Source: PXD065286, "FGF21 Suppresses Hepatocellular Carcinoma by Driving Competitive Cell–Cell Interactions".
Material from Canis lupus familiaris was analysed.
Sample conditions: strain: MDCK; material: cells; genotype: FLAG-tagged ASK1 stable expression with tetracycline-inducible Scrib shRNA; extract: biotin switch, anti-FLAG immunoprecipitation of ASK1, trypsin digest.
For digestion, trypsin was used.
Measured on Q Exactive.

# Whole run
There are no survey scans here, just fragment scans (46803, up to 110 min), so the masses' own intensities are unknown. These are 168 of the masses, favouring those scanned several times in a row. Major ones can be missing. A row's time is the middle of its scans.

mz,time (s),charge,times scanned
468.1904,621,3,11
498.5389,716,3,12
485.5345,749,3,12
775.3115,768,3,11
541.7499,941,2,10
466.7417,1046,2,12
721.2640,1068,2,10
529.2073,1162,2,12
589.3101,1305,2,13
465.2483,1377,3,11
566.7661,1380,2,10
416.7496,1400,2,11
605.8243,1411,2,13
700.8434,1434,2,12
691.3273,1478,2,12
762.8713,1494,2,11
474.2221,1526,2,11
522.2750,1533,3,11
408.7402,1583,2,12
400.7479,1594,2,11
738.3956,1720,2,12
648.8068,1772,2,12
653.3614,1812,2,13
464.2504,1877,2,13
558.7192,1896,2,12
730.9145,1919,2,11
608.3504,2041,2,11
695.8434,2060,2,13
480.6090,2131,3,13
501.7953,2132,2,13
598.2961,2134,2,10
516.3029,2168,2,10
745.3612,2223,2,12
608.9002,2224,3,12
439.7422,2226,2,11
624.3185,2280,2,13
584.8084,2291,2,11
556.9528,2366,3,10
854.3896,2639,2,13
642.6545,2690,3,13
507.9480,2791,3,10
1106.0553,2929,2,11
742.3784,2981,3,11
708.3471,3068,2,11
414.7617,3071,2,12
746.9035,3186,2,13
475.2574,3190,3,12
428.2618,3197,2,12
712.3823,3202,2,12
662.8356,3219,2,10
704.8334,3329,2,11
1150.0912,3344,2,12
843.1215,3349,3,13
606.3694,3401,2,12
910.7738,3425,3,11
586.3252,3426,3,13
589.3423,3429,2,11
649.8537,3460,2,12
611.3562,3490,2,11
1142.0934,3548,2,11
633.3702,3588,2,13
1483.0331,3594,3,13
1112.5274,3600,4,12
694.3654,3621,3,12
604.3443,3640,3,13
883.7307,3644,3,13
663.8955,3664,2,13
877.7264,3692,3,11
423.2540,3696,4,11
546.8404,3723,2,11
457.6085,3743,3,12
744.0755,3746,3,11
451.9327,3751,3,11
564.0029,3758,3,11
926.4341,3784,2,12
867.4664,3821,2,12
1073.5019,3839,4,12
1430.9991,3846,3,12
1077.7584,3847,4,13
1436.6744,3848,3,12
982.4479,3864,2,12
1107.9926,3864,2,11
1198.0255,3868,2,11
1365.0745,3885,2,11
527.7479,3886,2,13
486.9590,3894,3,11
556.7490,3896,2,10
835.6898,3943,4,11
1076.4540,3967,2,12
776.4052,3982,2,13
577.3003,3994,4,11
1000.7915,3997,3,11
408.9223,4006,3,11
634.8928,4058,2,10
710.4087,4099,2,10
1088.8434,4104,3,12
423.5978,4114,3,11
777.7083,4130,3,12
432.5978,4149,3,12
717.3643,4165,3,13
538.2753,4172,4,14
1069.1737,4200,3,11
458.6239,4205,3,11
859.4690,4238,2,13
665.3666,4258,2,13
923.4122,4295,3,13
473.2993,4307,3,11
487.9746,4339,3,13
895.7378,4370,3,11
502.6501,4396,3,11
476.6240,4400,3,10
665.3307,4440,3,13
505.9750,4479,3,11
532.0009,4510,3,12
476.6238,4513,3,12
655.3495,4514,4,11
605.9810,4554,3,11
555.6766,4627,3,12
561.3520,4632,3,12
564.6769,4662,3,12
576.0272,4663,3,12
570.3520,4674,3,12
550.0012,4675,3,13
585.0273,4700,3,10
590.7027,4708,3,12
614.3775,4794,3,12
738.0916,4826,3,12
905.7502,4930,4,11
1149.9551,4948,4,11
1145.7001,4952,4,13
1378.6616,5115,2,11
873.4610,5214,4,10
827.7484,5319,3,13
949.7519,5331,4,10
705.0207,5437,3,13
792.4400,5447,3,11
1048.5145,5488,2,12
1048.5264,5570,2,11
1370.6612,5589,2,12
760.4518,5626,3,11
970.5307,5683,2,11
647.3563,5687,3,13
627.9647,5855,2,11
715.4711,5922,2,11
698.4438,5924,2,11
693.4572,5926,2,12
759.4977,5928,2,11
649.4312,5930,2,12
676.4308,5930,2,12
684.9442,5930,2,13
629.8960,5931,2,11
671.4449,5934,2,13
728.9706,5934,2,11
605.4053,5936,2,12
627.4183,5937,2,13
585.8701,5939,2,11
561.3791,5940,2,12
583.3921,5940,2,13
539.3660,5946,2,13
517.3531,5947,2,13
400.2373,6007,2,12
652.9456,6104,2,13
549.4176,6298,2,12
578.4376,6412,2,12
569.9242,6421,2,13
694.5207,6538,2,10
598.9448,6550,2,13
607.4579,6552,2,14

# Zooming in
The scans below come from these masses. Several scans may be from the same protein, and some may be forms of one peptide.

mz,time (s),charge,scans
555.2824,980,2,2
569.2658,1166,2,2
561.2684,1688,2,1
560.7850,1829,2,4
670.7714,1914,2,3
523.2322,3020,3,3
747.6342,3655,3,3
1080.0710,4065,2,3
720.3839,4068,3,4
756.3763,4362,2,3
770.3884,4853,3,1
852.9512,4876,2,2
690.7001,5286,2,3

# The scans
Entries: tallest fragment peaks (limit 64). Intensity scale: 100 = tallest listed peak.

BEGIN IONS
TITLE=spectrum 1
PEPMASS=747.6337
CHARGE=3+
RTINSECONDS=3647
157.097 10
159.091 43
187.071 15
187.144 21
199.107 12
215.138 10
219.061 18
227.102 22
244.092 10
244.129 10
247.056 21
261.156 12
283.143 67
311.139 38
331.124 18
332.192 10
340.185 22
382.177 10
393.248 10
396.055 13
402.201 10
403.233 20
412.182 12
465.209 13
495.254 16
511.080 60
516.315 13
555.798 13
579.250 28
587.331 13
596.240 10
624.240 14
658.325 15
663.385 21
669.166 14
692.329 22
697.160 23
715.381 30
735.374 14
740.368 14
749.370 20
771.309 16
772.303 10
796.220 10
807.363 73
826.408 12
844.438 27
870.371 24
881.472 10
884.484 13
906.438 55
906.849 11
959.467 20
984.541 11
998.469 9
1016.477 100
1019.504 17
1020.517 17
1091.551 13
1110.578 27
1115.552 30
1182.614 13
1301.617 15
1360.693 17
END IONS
Putative IDs:
- VGSGEPC[+45.9877]C[+45.9877]DWVGDEGAGHFVK - 0.90
Protein: 6-phosphogluconate dehydrogenase, decarboxylating (PGD, A0A8C0P5E9)
Interpreted peaks: 393.248 is y3; 587.331 is y5; 715.381 is y7; 844.438 is y8; 959.467 is y9; 1016.477 is y10; 1115.552 is y11; 1301.617 is y12; 157.097 is b2; 244.129 is b3; 826.408 is y8-H2O; 998.469 is y10-H2O; 283.143 is b4-H2O; 412.182 is b5-H2O; 331.124 is int(GSGE); 396.055 is int(PC[+45.9877]C[+45.9877]); 511.080 is int(PC[+45.9877]C[+45.9877]D); 697.160 is int(PC[+45.9877]C[+45.9877]DW); 159.091 is imm W

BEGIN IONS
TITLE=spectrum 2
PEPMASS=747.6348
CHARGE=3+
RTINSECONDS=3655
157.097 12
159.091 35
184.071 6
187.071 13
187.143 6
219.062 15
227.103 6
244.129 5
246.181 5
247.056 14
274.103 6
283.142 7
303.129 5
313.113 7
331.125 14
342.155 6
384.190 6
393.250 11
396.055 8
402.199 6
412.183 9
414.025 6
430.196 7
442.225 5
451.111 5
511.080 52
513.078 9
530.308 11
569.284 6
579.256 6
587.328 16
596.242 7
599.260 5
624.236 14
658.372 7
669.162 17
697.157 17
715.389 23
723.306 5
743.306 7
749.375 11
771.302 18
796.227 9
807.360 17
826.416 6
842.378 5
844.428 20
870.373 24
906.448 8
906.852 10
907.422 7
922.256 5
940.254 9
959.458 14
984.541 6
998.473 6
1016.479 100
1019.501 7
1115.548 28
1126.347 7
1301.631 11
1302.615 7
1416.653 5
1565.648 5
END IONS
The same precursor as scan 1 and at about the same time. Recurring here: that scan's y3, y5, y7, y8, y9, y10, y11 and y12.
Putative IDs:
- VGSGEPC[+45.9877]C[+45.9877]DWVGDEGAGHFVK - 0.90
Protein: 6-phosphogluconate dehydrogenase, decarboxylating (PGD, A0A8C0P5E9)
Interpreted peaks: 246.181 is y2; 393.250 is y3; 530.308 is y4; 587.328 is y5; 658.372 is y6; 715.389 is y7; 844.428 is y8; 959.458 is y9; 1016.479 is y10; 1115.548 is y11; 1301.631 is y12; 1416.653 is y13; 1565.648 is y14; 157.097 is b2; 244.129 is b3; 430.196 is b5; 1126.347 is b10; 826.416 is y8-H2O; 998.473 is y10-H2O; 283.142 is b4-H2O; 412.183 is b5-H2O; 922.256 is b9-H2O; 402.199 is a5; 187.071 is int(GE); 219.062 is int(PC[+45.9877]-CO); 227.103 is int(EP); 247.056 is int(PC[+45.9877]); 274.103 is int(SGE); 331.125 is int(GSGE); 342.155 is int(GHF); 396.055 is int(PC[+45.9877]C[+45.9877]); 414.025 is int(C[+45.9877]C[+45.9877]D); 451.111 is int(C[+45.9877]DW); 511.080 is int(PC[+45.9877]C[+45.9877]D); 697.157 is int(PC[+45.9877]C[+45.9877]DW); 796.227 is int(PC[+45.9877]C[+45.9877]DWV); 159.091 is imm W

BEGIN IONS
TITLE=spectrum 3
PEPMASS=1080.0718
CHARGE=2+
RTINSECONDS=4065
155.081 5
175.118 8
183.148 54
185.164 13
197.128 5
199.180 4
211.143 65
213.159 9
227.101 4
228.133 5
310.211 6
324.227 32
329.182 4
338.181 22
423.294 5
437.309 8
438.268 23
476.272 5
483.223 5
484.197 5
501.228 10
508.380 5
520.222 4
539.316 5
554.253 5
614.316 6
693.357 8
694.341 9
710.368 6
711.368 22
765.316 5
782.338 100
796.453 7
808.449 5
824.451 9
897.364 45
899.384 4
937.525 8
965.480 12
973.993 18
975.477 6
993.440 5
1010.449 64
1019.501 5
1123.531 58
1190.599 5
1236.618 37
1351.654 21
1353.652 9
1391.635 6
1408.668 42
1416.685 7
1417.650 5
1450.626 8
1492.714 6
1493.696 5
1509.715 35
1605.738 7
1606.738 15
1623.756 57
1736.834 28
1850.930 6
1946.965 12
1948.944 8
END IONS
Putative IDs:
- LVPLLNTGDIIIDGGNSEYR - 0.99
Protein: 6-phosphogluconate dehydrogenase, decarboxylating (PGD, A0A8C0P5E9)
Interpreted peaks: 175.118 is y1; 338.181 is y2; 554.253 is y4; 782.338 is y7; 897.364 is y8; 1010.449 is y9; 1123.531 is y10; 1236.618 is y11; 1351.654 is y12; 1408.668 is y13; 1509.715 is y14; 1623.756 is y15; 1736.834 is y16; 1946.965 is y18; 973.993 is y18++; 213.159 is b2; 310.211 is b3; 423.294 is b4; 765.316 is y7-NH3; 1391.635 is y13-NH3; 1605.738 is y15-H2O; 1606.738 is y15-NH3; 965.480 is y18-NH3++; 185.164 is a2; 183.148 is int(PL-CO); 197.128 is int(VP); 211.143 is int(PL); 228.133 is int(LN); 324.227 is int(PLL); 329.182 is int(LNT); 438.268 is int(PLLN); 539.316 is int(PLLNT)

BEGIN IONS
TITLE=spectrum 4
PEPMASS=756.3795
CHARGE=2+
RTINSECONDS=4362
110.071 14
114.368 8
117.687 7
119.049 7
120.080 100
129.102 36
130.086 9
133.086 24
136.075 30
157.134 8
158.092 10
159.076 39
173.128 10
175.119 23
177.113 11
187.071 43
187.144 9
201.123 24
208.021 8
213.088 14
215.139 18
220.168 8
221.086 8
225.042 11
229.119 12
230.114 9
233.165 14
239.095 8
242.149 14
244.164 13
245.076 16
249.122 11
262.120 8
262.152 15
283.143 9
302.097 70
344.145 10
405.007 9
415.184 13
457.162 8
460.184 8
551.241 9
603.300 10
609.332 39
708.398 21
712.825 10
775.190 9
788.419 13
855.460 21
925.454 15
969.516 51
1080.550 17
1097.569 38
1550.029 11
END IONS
Putative IDs:
- DADIQNFVSFISR - 0.99
Protein: Enoyl-CoA delta isomerase 1 (A0A8C0TB00)
Interpreted peaks: 175.119 is y1; 262.152 is y2; 609.332 is y5; 708.398 is y6; 855.460 is y7; 969.516 is y8; 1097.569 is y9; 187.071 is b2; 302.097 is b3; 415.184 is b4; 158.092 is y1-NH3; 1080.550 is y9-NH3; 159.076 is a2; 173.128 is int(IS-CO); 201.123 is int(IS); 229.119 is int(DI); 242.149 is int(IQ); 262.120 is int(NF); 120.080 is imm F

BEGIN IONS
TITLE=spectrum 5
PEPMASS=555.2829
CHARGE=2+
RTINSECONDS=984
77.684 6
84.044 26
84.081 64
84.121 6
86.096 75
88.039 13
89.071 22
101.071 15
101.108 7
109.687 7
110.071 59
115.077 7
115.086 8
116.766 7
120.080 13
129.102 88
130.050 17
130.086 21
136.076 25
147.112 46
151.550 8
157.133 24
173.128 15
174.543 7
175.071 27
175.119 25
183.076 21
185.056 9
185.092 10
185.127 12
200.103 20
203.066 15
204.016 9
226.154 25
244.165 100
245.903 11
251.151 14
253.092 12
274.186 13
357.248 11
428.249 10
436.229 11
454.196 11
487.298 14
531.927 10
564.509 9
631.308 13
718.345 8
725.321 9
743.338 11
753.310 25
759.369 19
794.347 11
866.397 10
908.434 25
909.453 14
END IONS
Putative IDs:
- DSDGQHLLPK - 0.90
Protein: 6-phosphogluconate dehydrogenase, decarboxylating (PGD, A0A8C0P5E9)
Interpreted peaks: 147.112 is y1; 244.165 is y2; 357.248 is y3; 203.066 is b2; 753.310 is b7; 866.397 is b8; 129.102 is y1-H2O; 130.086 is y1-NH3; 226.154 is y2-H2O; 185.056 is b2-H2O; 88.039 is a1; 175.071 is a2; 725.321 is a7; 436.229 is int(GQHL); 84.044 is imm Q-NH3; 84.081 is imm K-NH3; 86.096 is imm L/I; 101.071 is imm Q; 101.108 is imm K; 110.071 is imm H

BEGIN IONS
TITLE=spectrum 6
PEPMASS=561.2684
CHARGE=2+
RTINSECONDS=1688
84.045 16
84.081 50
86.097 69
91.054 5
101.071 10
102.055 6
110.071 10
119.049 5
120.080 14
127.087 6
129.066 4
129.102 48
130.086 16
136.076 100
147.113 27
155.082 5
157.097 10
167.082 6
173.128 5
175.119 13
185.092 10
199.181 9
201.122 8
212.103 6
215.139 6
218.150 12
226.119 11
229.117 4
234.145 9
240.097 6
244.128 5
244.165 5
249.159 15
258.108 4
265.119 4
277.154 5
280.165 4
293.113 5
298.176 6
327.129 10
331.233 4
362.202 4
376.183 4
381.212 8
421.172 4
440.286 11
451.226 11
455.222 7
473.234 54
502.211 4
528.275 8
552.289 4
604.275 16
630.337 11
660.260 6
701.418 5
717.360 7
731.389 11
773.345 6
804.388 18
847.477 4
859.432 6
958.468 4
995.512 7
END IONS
Putative IDs:
- YGPSLMPGGDK - 0.99
Protein: 6-phosphogluconate dehydrogenase, decarboxylating (PGD, A0A8C0P5E9)
Interpreted peaks: 147.113 is y1; 376.183 is y4; 473.234 is y5; 604.275 is y6; 717.360 is y7; 804.388 is y8; 451.226 is y9++; 958.468 is y10; 129.102 is y1-H2O; 130.086 is y1-NH3; 244.128 is y2-H2O; 455.222 is y5-H2O; 127.087 is int(GP-CO); 155.082 is int(GP); 157.097 is int(PS-CO); 167.082 is int(PS-H2O); 173.128 is int(SL-CO); 185.092 is int(PS); 201.122 is int(SL); 212.103 is int(PGG); 280.165 is int(PSL-H2O); 298.176 is int(PSL); 327.129 is int(PGGD); 84.081 is imm K-NH3; 86.097 is imm L/I; 136.076 is imm Y

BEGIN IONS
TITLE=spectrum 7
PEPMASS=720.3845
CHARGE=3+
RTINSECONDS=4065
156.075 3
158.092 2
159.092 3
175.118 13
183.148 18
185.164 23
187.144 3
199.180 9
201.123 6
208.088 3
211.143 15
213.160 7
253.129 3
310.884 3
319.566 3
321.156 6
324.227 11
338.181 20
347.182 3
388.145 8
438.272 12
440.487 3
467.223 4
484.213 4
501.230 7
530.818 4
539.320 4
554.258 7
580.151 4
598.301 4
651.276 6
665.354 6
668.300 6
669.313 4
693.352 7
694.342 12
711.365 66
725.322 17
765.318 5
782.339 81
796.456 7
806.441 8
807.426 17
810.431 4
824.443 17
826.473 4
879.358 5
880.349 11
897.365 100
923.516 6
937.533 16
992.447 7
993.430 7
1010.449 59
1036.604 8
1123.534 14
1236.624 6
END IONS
The same neutral mass as scan 3, at another charge and at about the same time. Shared peaks include scan 3's y1, y2, y4, y7, y8, y9, y10 and y11.
Putative IDs:
- LVPLLNTGDIIIDGGNSEYR - 0.99
Protein: 6-phosphogluconate dehydrogenase, decarboxylating (PGD, A0A8C0P5E9)
Interpreted peaks: 175.118 is y1; 338.181 is y2; 467.223 is y3; 554.258 is y4; 668.300 is y5; 725.322 is y6; 782.339 is y7; 897.365 is y8; 1010.449 is y9; 1123.534 is y10; 1236.624 is y11; 213.160 is b2; 923.516 is b9; 1036.604 is b10; 158.092 is y1-NH3; 321.156 is y2-NH3; 651.276 is y5-NH3; 765.318 is y7-NH3; 879.358 is y8-H2O; 992.447 is y9-H2O; 993.430 is y9-NH3; 185.164 is a2; 183.148 is int(PL-CO); 211.143 is int(PL); 324.227 is int(PLL); 388.145 is int(NTGD); 438.272 is int(PLLN); 539.320 is int(PLLNT)

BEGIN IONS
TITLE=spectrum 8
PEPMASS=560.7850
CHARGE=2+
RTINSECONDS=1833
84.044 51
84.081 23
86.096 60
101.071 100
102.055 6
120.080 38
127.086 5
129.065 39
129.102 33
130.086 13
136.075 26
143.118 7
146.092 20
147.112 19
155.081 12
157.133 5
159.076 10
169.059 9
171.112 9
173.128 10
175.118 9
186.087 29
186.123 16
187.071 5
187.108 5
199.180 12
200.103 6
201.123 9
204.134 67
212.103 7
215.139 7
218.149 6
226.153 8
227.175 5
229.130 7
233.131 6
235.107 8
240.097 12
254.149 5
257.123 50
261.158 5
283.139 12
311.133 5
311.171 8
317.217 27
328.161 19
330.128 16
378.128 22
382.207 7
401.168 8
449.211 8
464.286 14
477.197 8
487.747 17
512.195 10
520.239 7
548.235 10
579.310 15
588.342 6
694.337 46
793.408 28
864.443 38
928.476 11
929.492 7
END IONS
Putative IDs:
- AGQAVDDFIGK - 0.99
Protein: 6-phosphogluconate dehydrogenase, decarboxylating (PGD, A0A8C0P5E9)
Interpreted peaks: 147.112 is y1; 204.134 is y2; 317.217 is y3; 464.286 is y4; 579.310 is y5; 694.337 is y6; 793.408 is y7; 864.443 is y8; 129.065 is b2; 257.123 is b3; 328.161 is b4; 129.102 is y1-H2O; 130.086 is y1-NH3; 186.123 is y2-H2O; 187.108 is y2-NH3; 487.747 is y9-H2O++; 240.097 is b3-NH3; 311.133 is b4-NH3; 101.071 is a2; 229.130 is a3; 143.118 is int(AV-CO); 171.112 is int(AV); 186.087 is int(GQ); 200.103 is int(QA); 261.158 is int(FI); 330.128 is int(VDD); 378.128 is int(DDF); 401.168 is int(AVDD); 477.197 is int(VDDF); 84.044 is imm Q-NH3; 84.081 is imm K-NH3; 86.096 is imm L/I; 120.080 is imm F

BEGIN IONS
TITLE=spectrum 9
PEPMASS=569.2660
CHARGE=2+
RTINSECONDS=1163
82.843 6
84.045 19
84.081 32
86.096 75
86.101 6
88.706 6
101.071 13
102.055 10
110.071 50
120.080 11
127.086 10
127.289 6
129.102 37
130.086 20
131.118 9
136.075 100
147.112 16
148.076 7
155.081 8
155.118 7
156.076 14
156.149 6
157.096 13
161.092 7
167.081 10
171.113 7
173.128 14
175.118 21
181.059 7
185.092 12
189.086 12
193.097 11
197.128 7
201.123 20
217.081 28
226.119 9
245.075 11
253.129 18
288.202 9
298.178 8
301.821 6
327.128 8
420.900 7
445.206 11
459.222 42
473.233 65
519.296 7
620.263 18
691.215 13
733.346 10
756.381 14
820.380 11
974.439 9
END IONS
Against scan 6, this peptide measures about 16.00 Da heavier. The peaks in common include scan 6's y1 and y5. Moved by the same mass, divided by the ion's charge: scan 6's y6 to 620.263, y7 to 733.346, y8 to 820.380, y9++ to 459.222.
Putative IDs:
- YGPSLM[Oxidation]PGGDK - 0.99
Protein: 6-phosphogluconate dehydrogenase, decarboxylating (PGD, A0A8C0P5E9)
Interpreted peaks: 147.112 is y1; 473.233 is y5; 620.263 is y6; 733.346 is y7; 820.380 is y8; 459.222 is y9++; 974.439 is y10; 129.102 is y1-H2O; 130.086 is y1-NH3; 756.381 is y8-CH4SO; 193.097 is a2; 127.086 is int(GP-CO); 155.081 is int(GP); 157.096 is int(PS-CO); 167.081 is int(PS-H2O); 173.128 is int(SL-CO); 185.092 is int(PS); 201.123 is int(SL); 327.128 is int(PGGD); 445.206 is int(PSLM[Oxidation]); 84.081 is imm K-NH3; 86.096 is imm L/I; 136.075 is imm Y

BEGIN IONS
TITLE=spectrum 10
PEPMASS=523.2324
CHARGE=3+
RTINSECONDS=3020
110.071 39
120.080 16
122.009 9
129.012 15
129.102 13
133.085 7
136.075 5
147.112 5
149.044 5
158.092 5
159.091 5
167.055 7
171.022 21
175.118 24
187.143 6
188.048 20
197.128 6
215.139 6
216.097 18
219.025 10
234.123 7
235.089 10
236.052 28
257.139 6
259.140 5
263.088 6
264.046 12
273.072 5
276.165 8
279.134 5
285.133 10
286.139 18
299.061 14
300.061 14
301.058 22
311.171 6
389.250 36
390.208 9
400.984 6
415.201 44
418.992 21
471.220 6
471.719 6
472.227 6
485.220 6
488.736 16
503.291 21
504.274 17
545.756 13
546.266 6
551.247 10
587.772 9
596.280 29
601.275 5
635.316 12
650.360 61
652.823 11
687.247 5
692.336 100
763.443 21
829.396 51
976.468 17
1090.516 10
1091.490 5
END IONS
Putative IDs:
- NC[+45.9877]LTNFHGMDLTR - 0.90
Protein: Small ribosomal subunit protein eS1 (RPS3A, A0A8C0QNL8)
Interpreted peaks: 175.118 is y1; 276.165 is y2; 389.250 is y3; 504.274 is y4; 635.316 is y5; 692.336 is y6; 829.396 is y7; 415.201 is y7++; 976.468 is y8; 488.736 is y8++; 545.756 is y9++; 596.280 is y10++; 652.823 is y11++; 485.220 is y12+++; 264.046 is b2; 158.092 is y1-NH3; 259.140 is y2-NH3; 587.772 is y10-NH3++; 236.052 is a2; 187.143 is int(LT-CO); 197.128 is int(LT-H2O); 215.139 is int(LT); 216.097 is int(TN); 257.139 is int(FH-CO); 263.088 is int(C[+45.9877]L); 285.133 is int(FH); 110.071 is imm H; 120.080 is imm F

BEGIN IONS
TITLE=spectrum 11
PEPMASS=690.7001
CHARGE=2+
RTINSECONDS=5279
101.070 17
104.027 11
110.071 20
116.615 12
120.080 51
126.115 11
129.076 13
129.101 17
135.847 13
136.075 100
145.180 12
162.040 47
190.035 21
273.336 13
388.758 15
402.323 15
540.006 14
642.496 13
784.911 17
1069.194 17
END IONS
Putative IDs: unassigned

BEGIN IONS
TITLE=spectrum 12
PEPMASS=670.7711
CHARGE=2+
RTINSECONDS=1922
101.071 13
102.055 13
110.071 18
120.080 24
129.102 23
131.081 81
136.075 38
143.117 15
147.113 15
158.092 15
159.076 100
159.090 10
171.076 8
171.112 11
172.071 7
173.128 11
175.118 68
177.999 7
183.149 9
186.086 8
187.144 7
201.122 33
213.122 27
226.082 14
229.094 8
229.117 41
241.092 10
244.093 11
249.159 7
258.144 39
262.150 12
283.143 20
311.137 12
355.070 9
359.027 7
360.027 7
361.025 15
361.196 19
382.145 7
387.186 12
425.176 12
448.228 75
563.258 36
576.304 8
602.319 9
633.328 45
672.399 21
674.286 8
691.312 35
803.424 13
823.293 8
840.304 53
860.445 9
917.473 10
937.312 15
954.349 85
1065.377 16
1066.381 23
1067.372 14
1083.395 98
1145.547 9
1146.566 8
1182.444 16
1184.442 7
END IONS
Putative IDs:
- SAVENC[+45.9877]QDSWR - 0.90
Protein: 6-phosphogluconate dehydrogenase, decarboxylating (PGD, A0A8C0P5E9)
Interpreted peaks: 175.118 is y1; 361.196 is y2; 448.228 is y3; 563.258 is y4; 691.312 is y5; 840.304 is y6; 954.349 is y7; 1083.395 is y8; 159.076 is b2; 258.144 is b3; 387.186 is b4; 158.092 is y1-NH3; 674.286 is y5-NH3; 1065.377 is y8-H2O; 131.081 is a2; 143.117 is int(AV-CO); 171.112 is int(AV); 201.122 is int(VE-CO); 226.082 is int(EN-H2O); 229.117 is int(VE); 244.093 is int(EN); 101.071 is imm Q; 102.055 is imm E; 159.090 is imm W

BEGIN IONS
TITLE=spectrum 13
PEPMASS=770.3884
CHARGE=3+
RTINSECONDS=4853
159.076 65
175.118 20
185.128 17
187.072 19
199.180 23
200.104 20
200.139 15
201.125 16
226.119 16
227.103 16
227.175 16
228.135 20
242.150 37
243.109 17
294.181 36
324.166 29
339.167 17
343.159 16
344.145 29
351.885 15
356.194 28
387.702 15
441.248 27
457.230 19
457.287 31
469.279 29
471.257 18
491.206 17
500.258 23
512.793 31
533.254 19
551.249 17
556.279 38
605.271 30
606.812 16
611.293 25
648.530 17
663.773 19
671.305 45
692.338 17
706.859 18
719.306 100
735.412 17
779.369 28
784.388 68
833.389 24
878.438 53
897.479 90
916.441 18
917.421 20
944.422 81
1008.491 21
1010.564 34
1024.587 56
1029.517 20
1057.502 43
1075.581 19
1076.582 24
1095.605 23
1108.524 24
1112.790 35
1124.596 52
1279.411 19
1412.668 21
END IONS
Putative IDs:
- DAFDRNPQLQNLLLDDFFK - 0.99
Protein: 6-phosphogluconate dehydrogenase, decarboxylating (PGD, A0A8C0P5E9)
Interpreted peaks: 294.181 is y2; 441.248 is y3; 556.279 is y4; 671.305 is y5; 784.388 is y6; 897.479 is y7; 1010.564 is y8; 1124.596 is y9; 187.072 is b2; 605.271 is b5; 719.306 is b6; 944.422 is b8; 1057.502 is b9; 1412.668 is b12; 706.859 is b12++; 1008.491 is b17++; 159.076 is a2; 1029.517 is a9; 199.180 is int(LL-CO); 200.139 is int(NL-CO); 226.119 is int(PQ); 227.175 is int(LL); 228.135 is int(NL); 242.150 is int(QL); 243.109 is int(QN); 344.145 is int(LDD); 356.194 is int(LQN); 457.230 is int(LLDD); 469.279 is int(LQNL)

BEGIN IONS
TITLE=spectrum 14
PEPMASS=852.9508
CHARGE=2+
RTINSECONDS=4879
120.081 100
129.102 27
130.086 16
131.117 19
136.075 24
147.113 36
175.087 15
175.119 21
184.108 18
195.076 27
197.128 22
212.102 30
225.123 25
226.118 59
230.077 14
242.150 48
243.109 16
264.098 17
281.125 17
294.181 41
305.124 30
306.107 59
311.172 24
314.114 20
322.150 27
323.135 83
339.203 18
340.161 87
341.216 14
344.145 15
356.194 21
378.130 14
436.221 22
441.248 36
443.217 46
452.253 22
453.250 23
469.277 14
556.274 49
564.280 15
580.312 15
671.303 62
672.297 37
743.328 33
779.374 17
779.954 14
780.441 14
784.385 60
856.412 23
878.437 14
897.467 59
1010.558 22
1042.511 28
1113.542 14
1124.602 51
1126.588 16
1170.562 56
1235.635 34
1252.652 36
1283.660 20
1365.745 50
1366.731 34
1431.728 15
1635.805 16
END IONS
Compared with scan 13, this peptide measures about 604.26 Da lighter. Recurring here: scan 13's y2, y3, y4, y5, y6, y7, y8 and y9. Shifted by that mass: that scan's b8 to 340.161 (b3 here), b9 to 453.250 (b4 here).
Putative IDs:
- NPQLQNLLLDDFFK - 0.99
Protein: 6-phosphogluconate dehydrogenase, decarboxylating (PGD, A0A8C0P5E9)
Interpreted peaks: 147.113 is y1; 294.181 is y2; 441.248 is y3; 556.274 is y4; 671.303 is y5; 784.385 is y6; 897.467 is y7; 1010.558 is y8; 1124.602 is y9; 1252.652 is y10; 1365.745 is y11; 212.102 is b2; 340.161 is b3; 453.250 is b4; 129.102 is y1-H2O; 130.086 is y1-NH3; 1235.635 is y10-NH3; 195.076 is b2-NH3; 322.150 is b3-H2O; 323.135 is b3-NH3; 436.221 is b4-NH3; 564.280 is b5-NH3; 184.108 is a2; 226.118 is int(PQ); 242.150 is int(QL); 243.109 is int(QN); 339.203 is int(PQL); 341.216 is int(NLL); 344.145 is int(LDD); 356.194 is int(LQN); 378.130 is int(DDF); 469.277 is int(LQNL); 120.081 is imm F

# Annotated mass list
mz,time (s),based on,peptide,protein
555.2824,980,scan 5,DSDGQHLLPK,PGD
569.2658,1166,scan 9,YGPSLM[Oxidation]PGGDK,PGD
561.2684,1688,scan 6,YGPSLMPGGDK,PGD
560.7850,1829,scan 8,AGQAVDDFIGK,PGD
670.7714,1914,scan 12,SAVENC[+45.9877]QDSWR,PGD
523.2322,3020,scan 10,NC[+45.9877]LTNFHGMDLTR,RPS3A
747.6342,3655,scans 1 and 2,VGSGEPC[+45.9877]C[+45.9877]DWVGDEGAGHFVK,PGD
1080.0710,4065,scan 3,LVPLLNTGDIIIDGGNSEYR,PGD
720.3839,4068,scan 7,LVPLLNTGDIIIDGGNSEYR,PGD
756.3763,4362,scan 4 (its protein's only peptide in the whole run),DADIQNFVSFISR,Enoyl-CoA delta isomerase 1 (A0A8C0TB00) (rests on one peptide)
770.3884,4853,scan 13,DAFDRNPQLQNLLLDDFFK,PGD
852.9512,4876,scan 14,NPQLQNLLLDDFFK,PGD
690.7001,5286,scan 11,unassigned,-

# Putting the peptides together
- Scans 1, 2, 3, 5, 6, 7, 8, 9, 12, 13 and 14: 8 peptides of 6-phosphogluconate dehydrogenase, decarboxylating (PGD, A0A8C0P5E9). These scans cover residues 77-107, 137-147, 164-184, 244-253 and 378-407 of its 483 residues.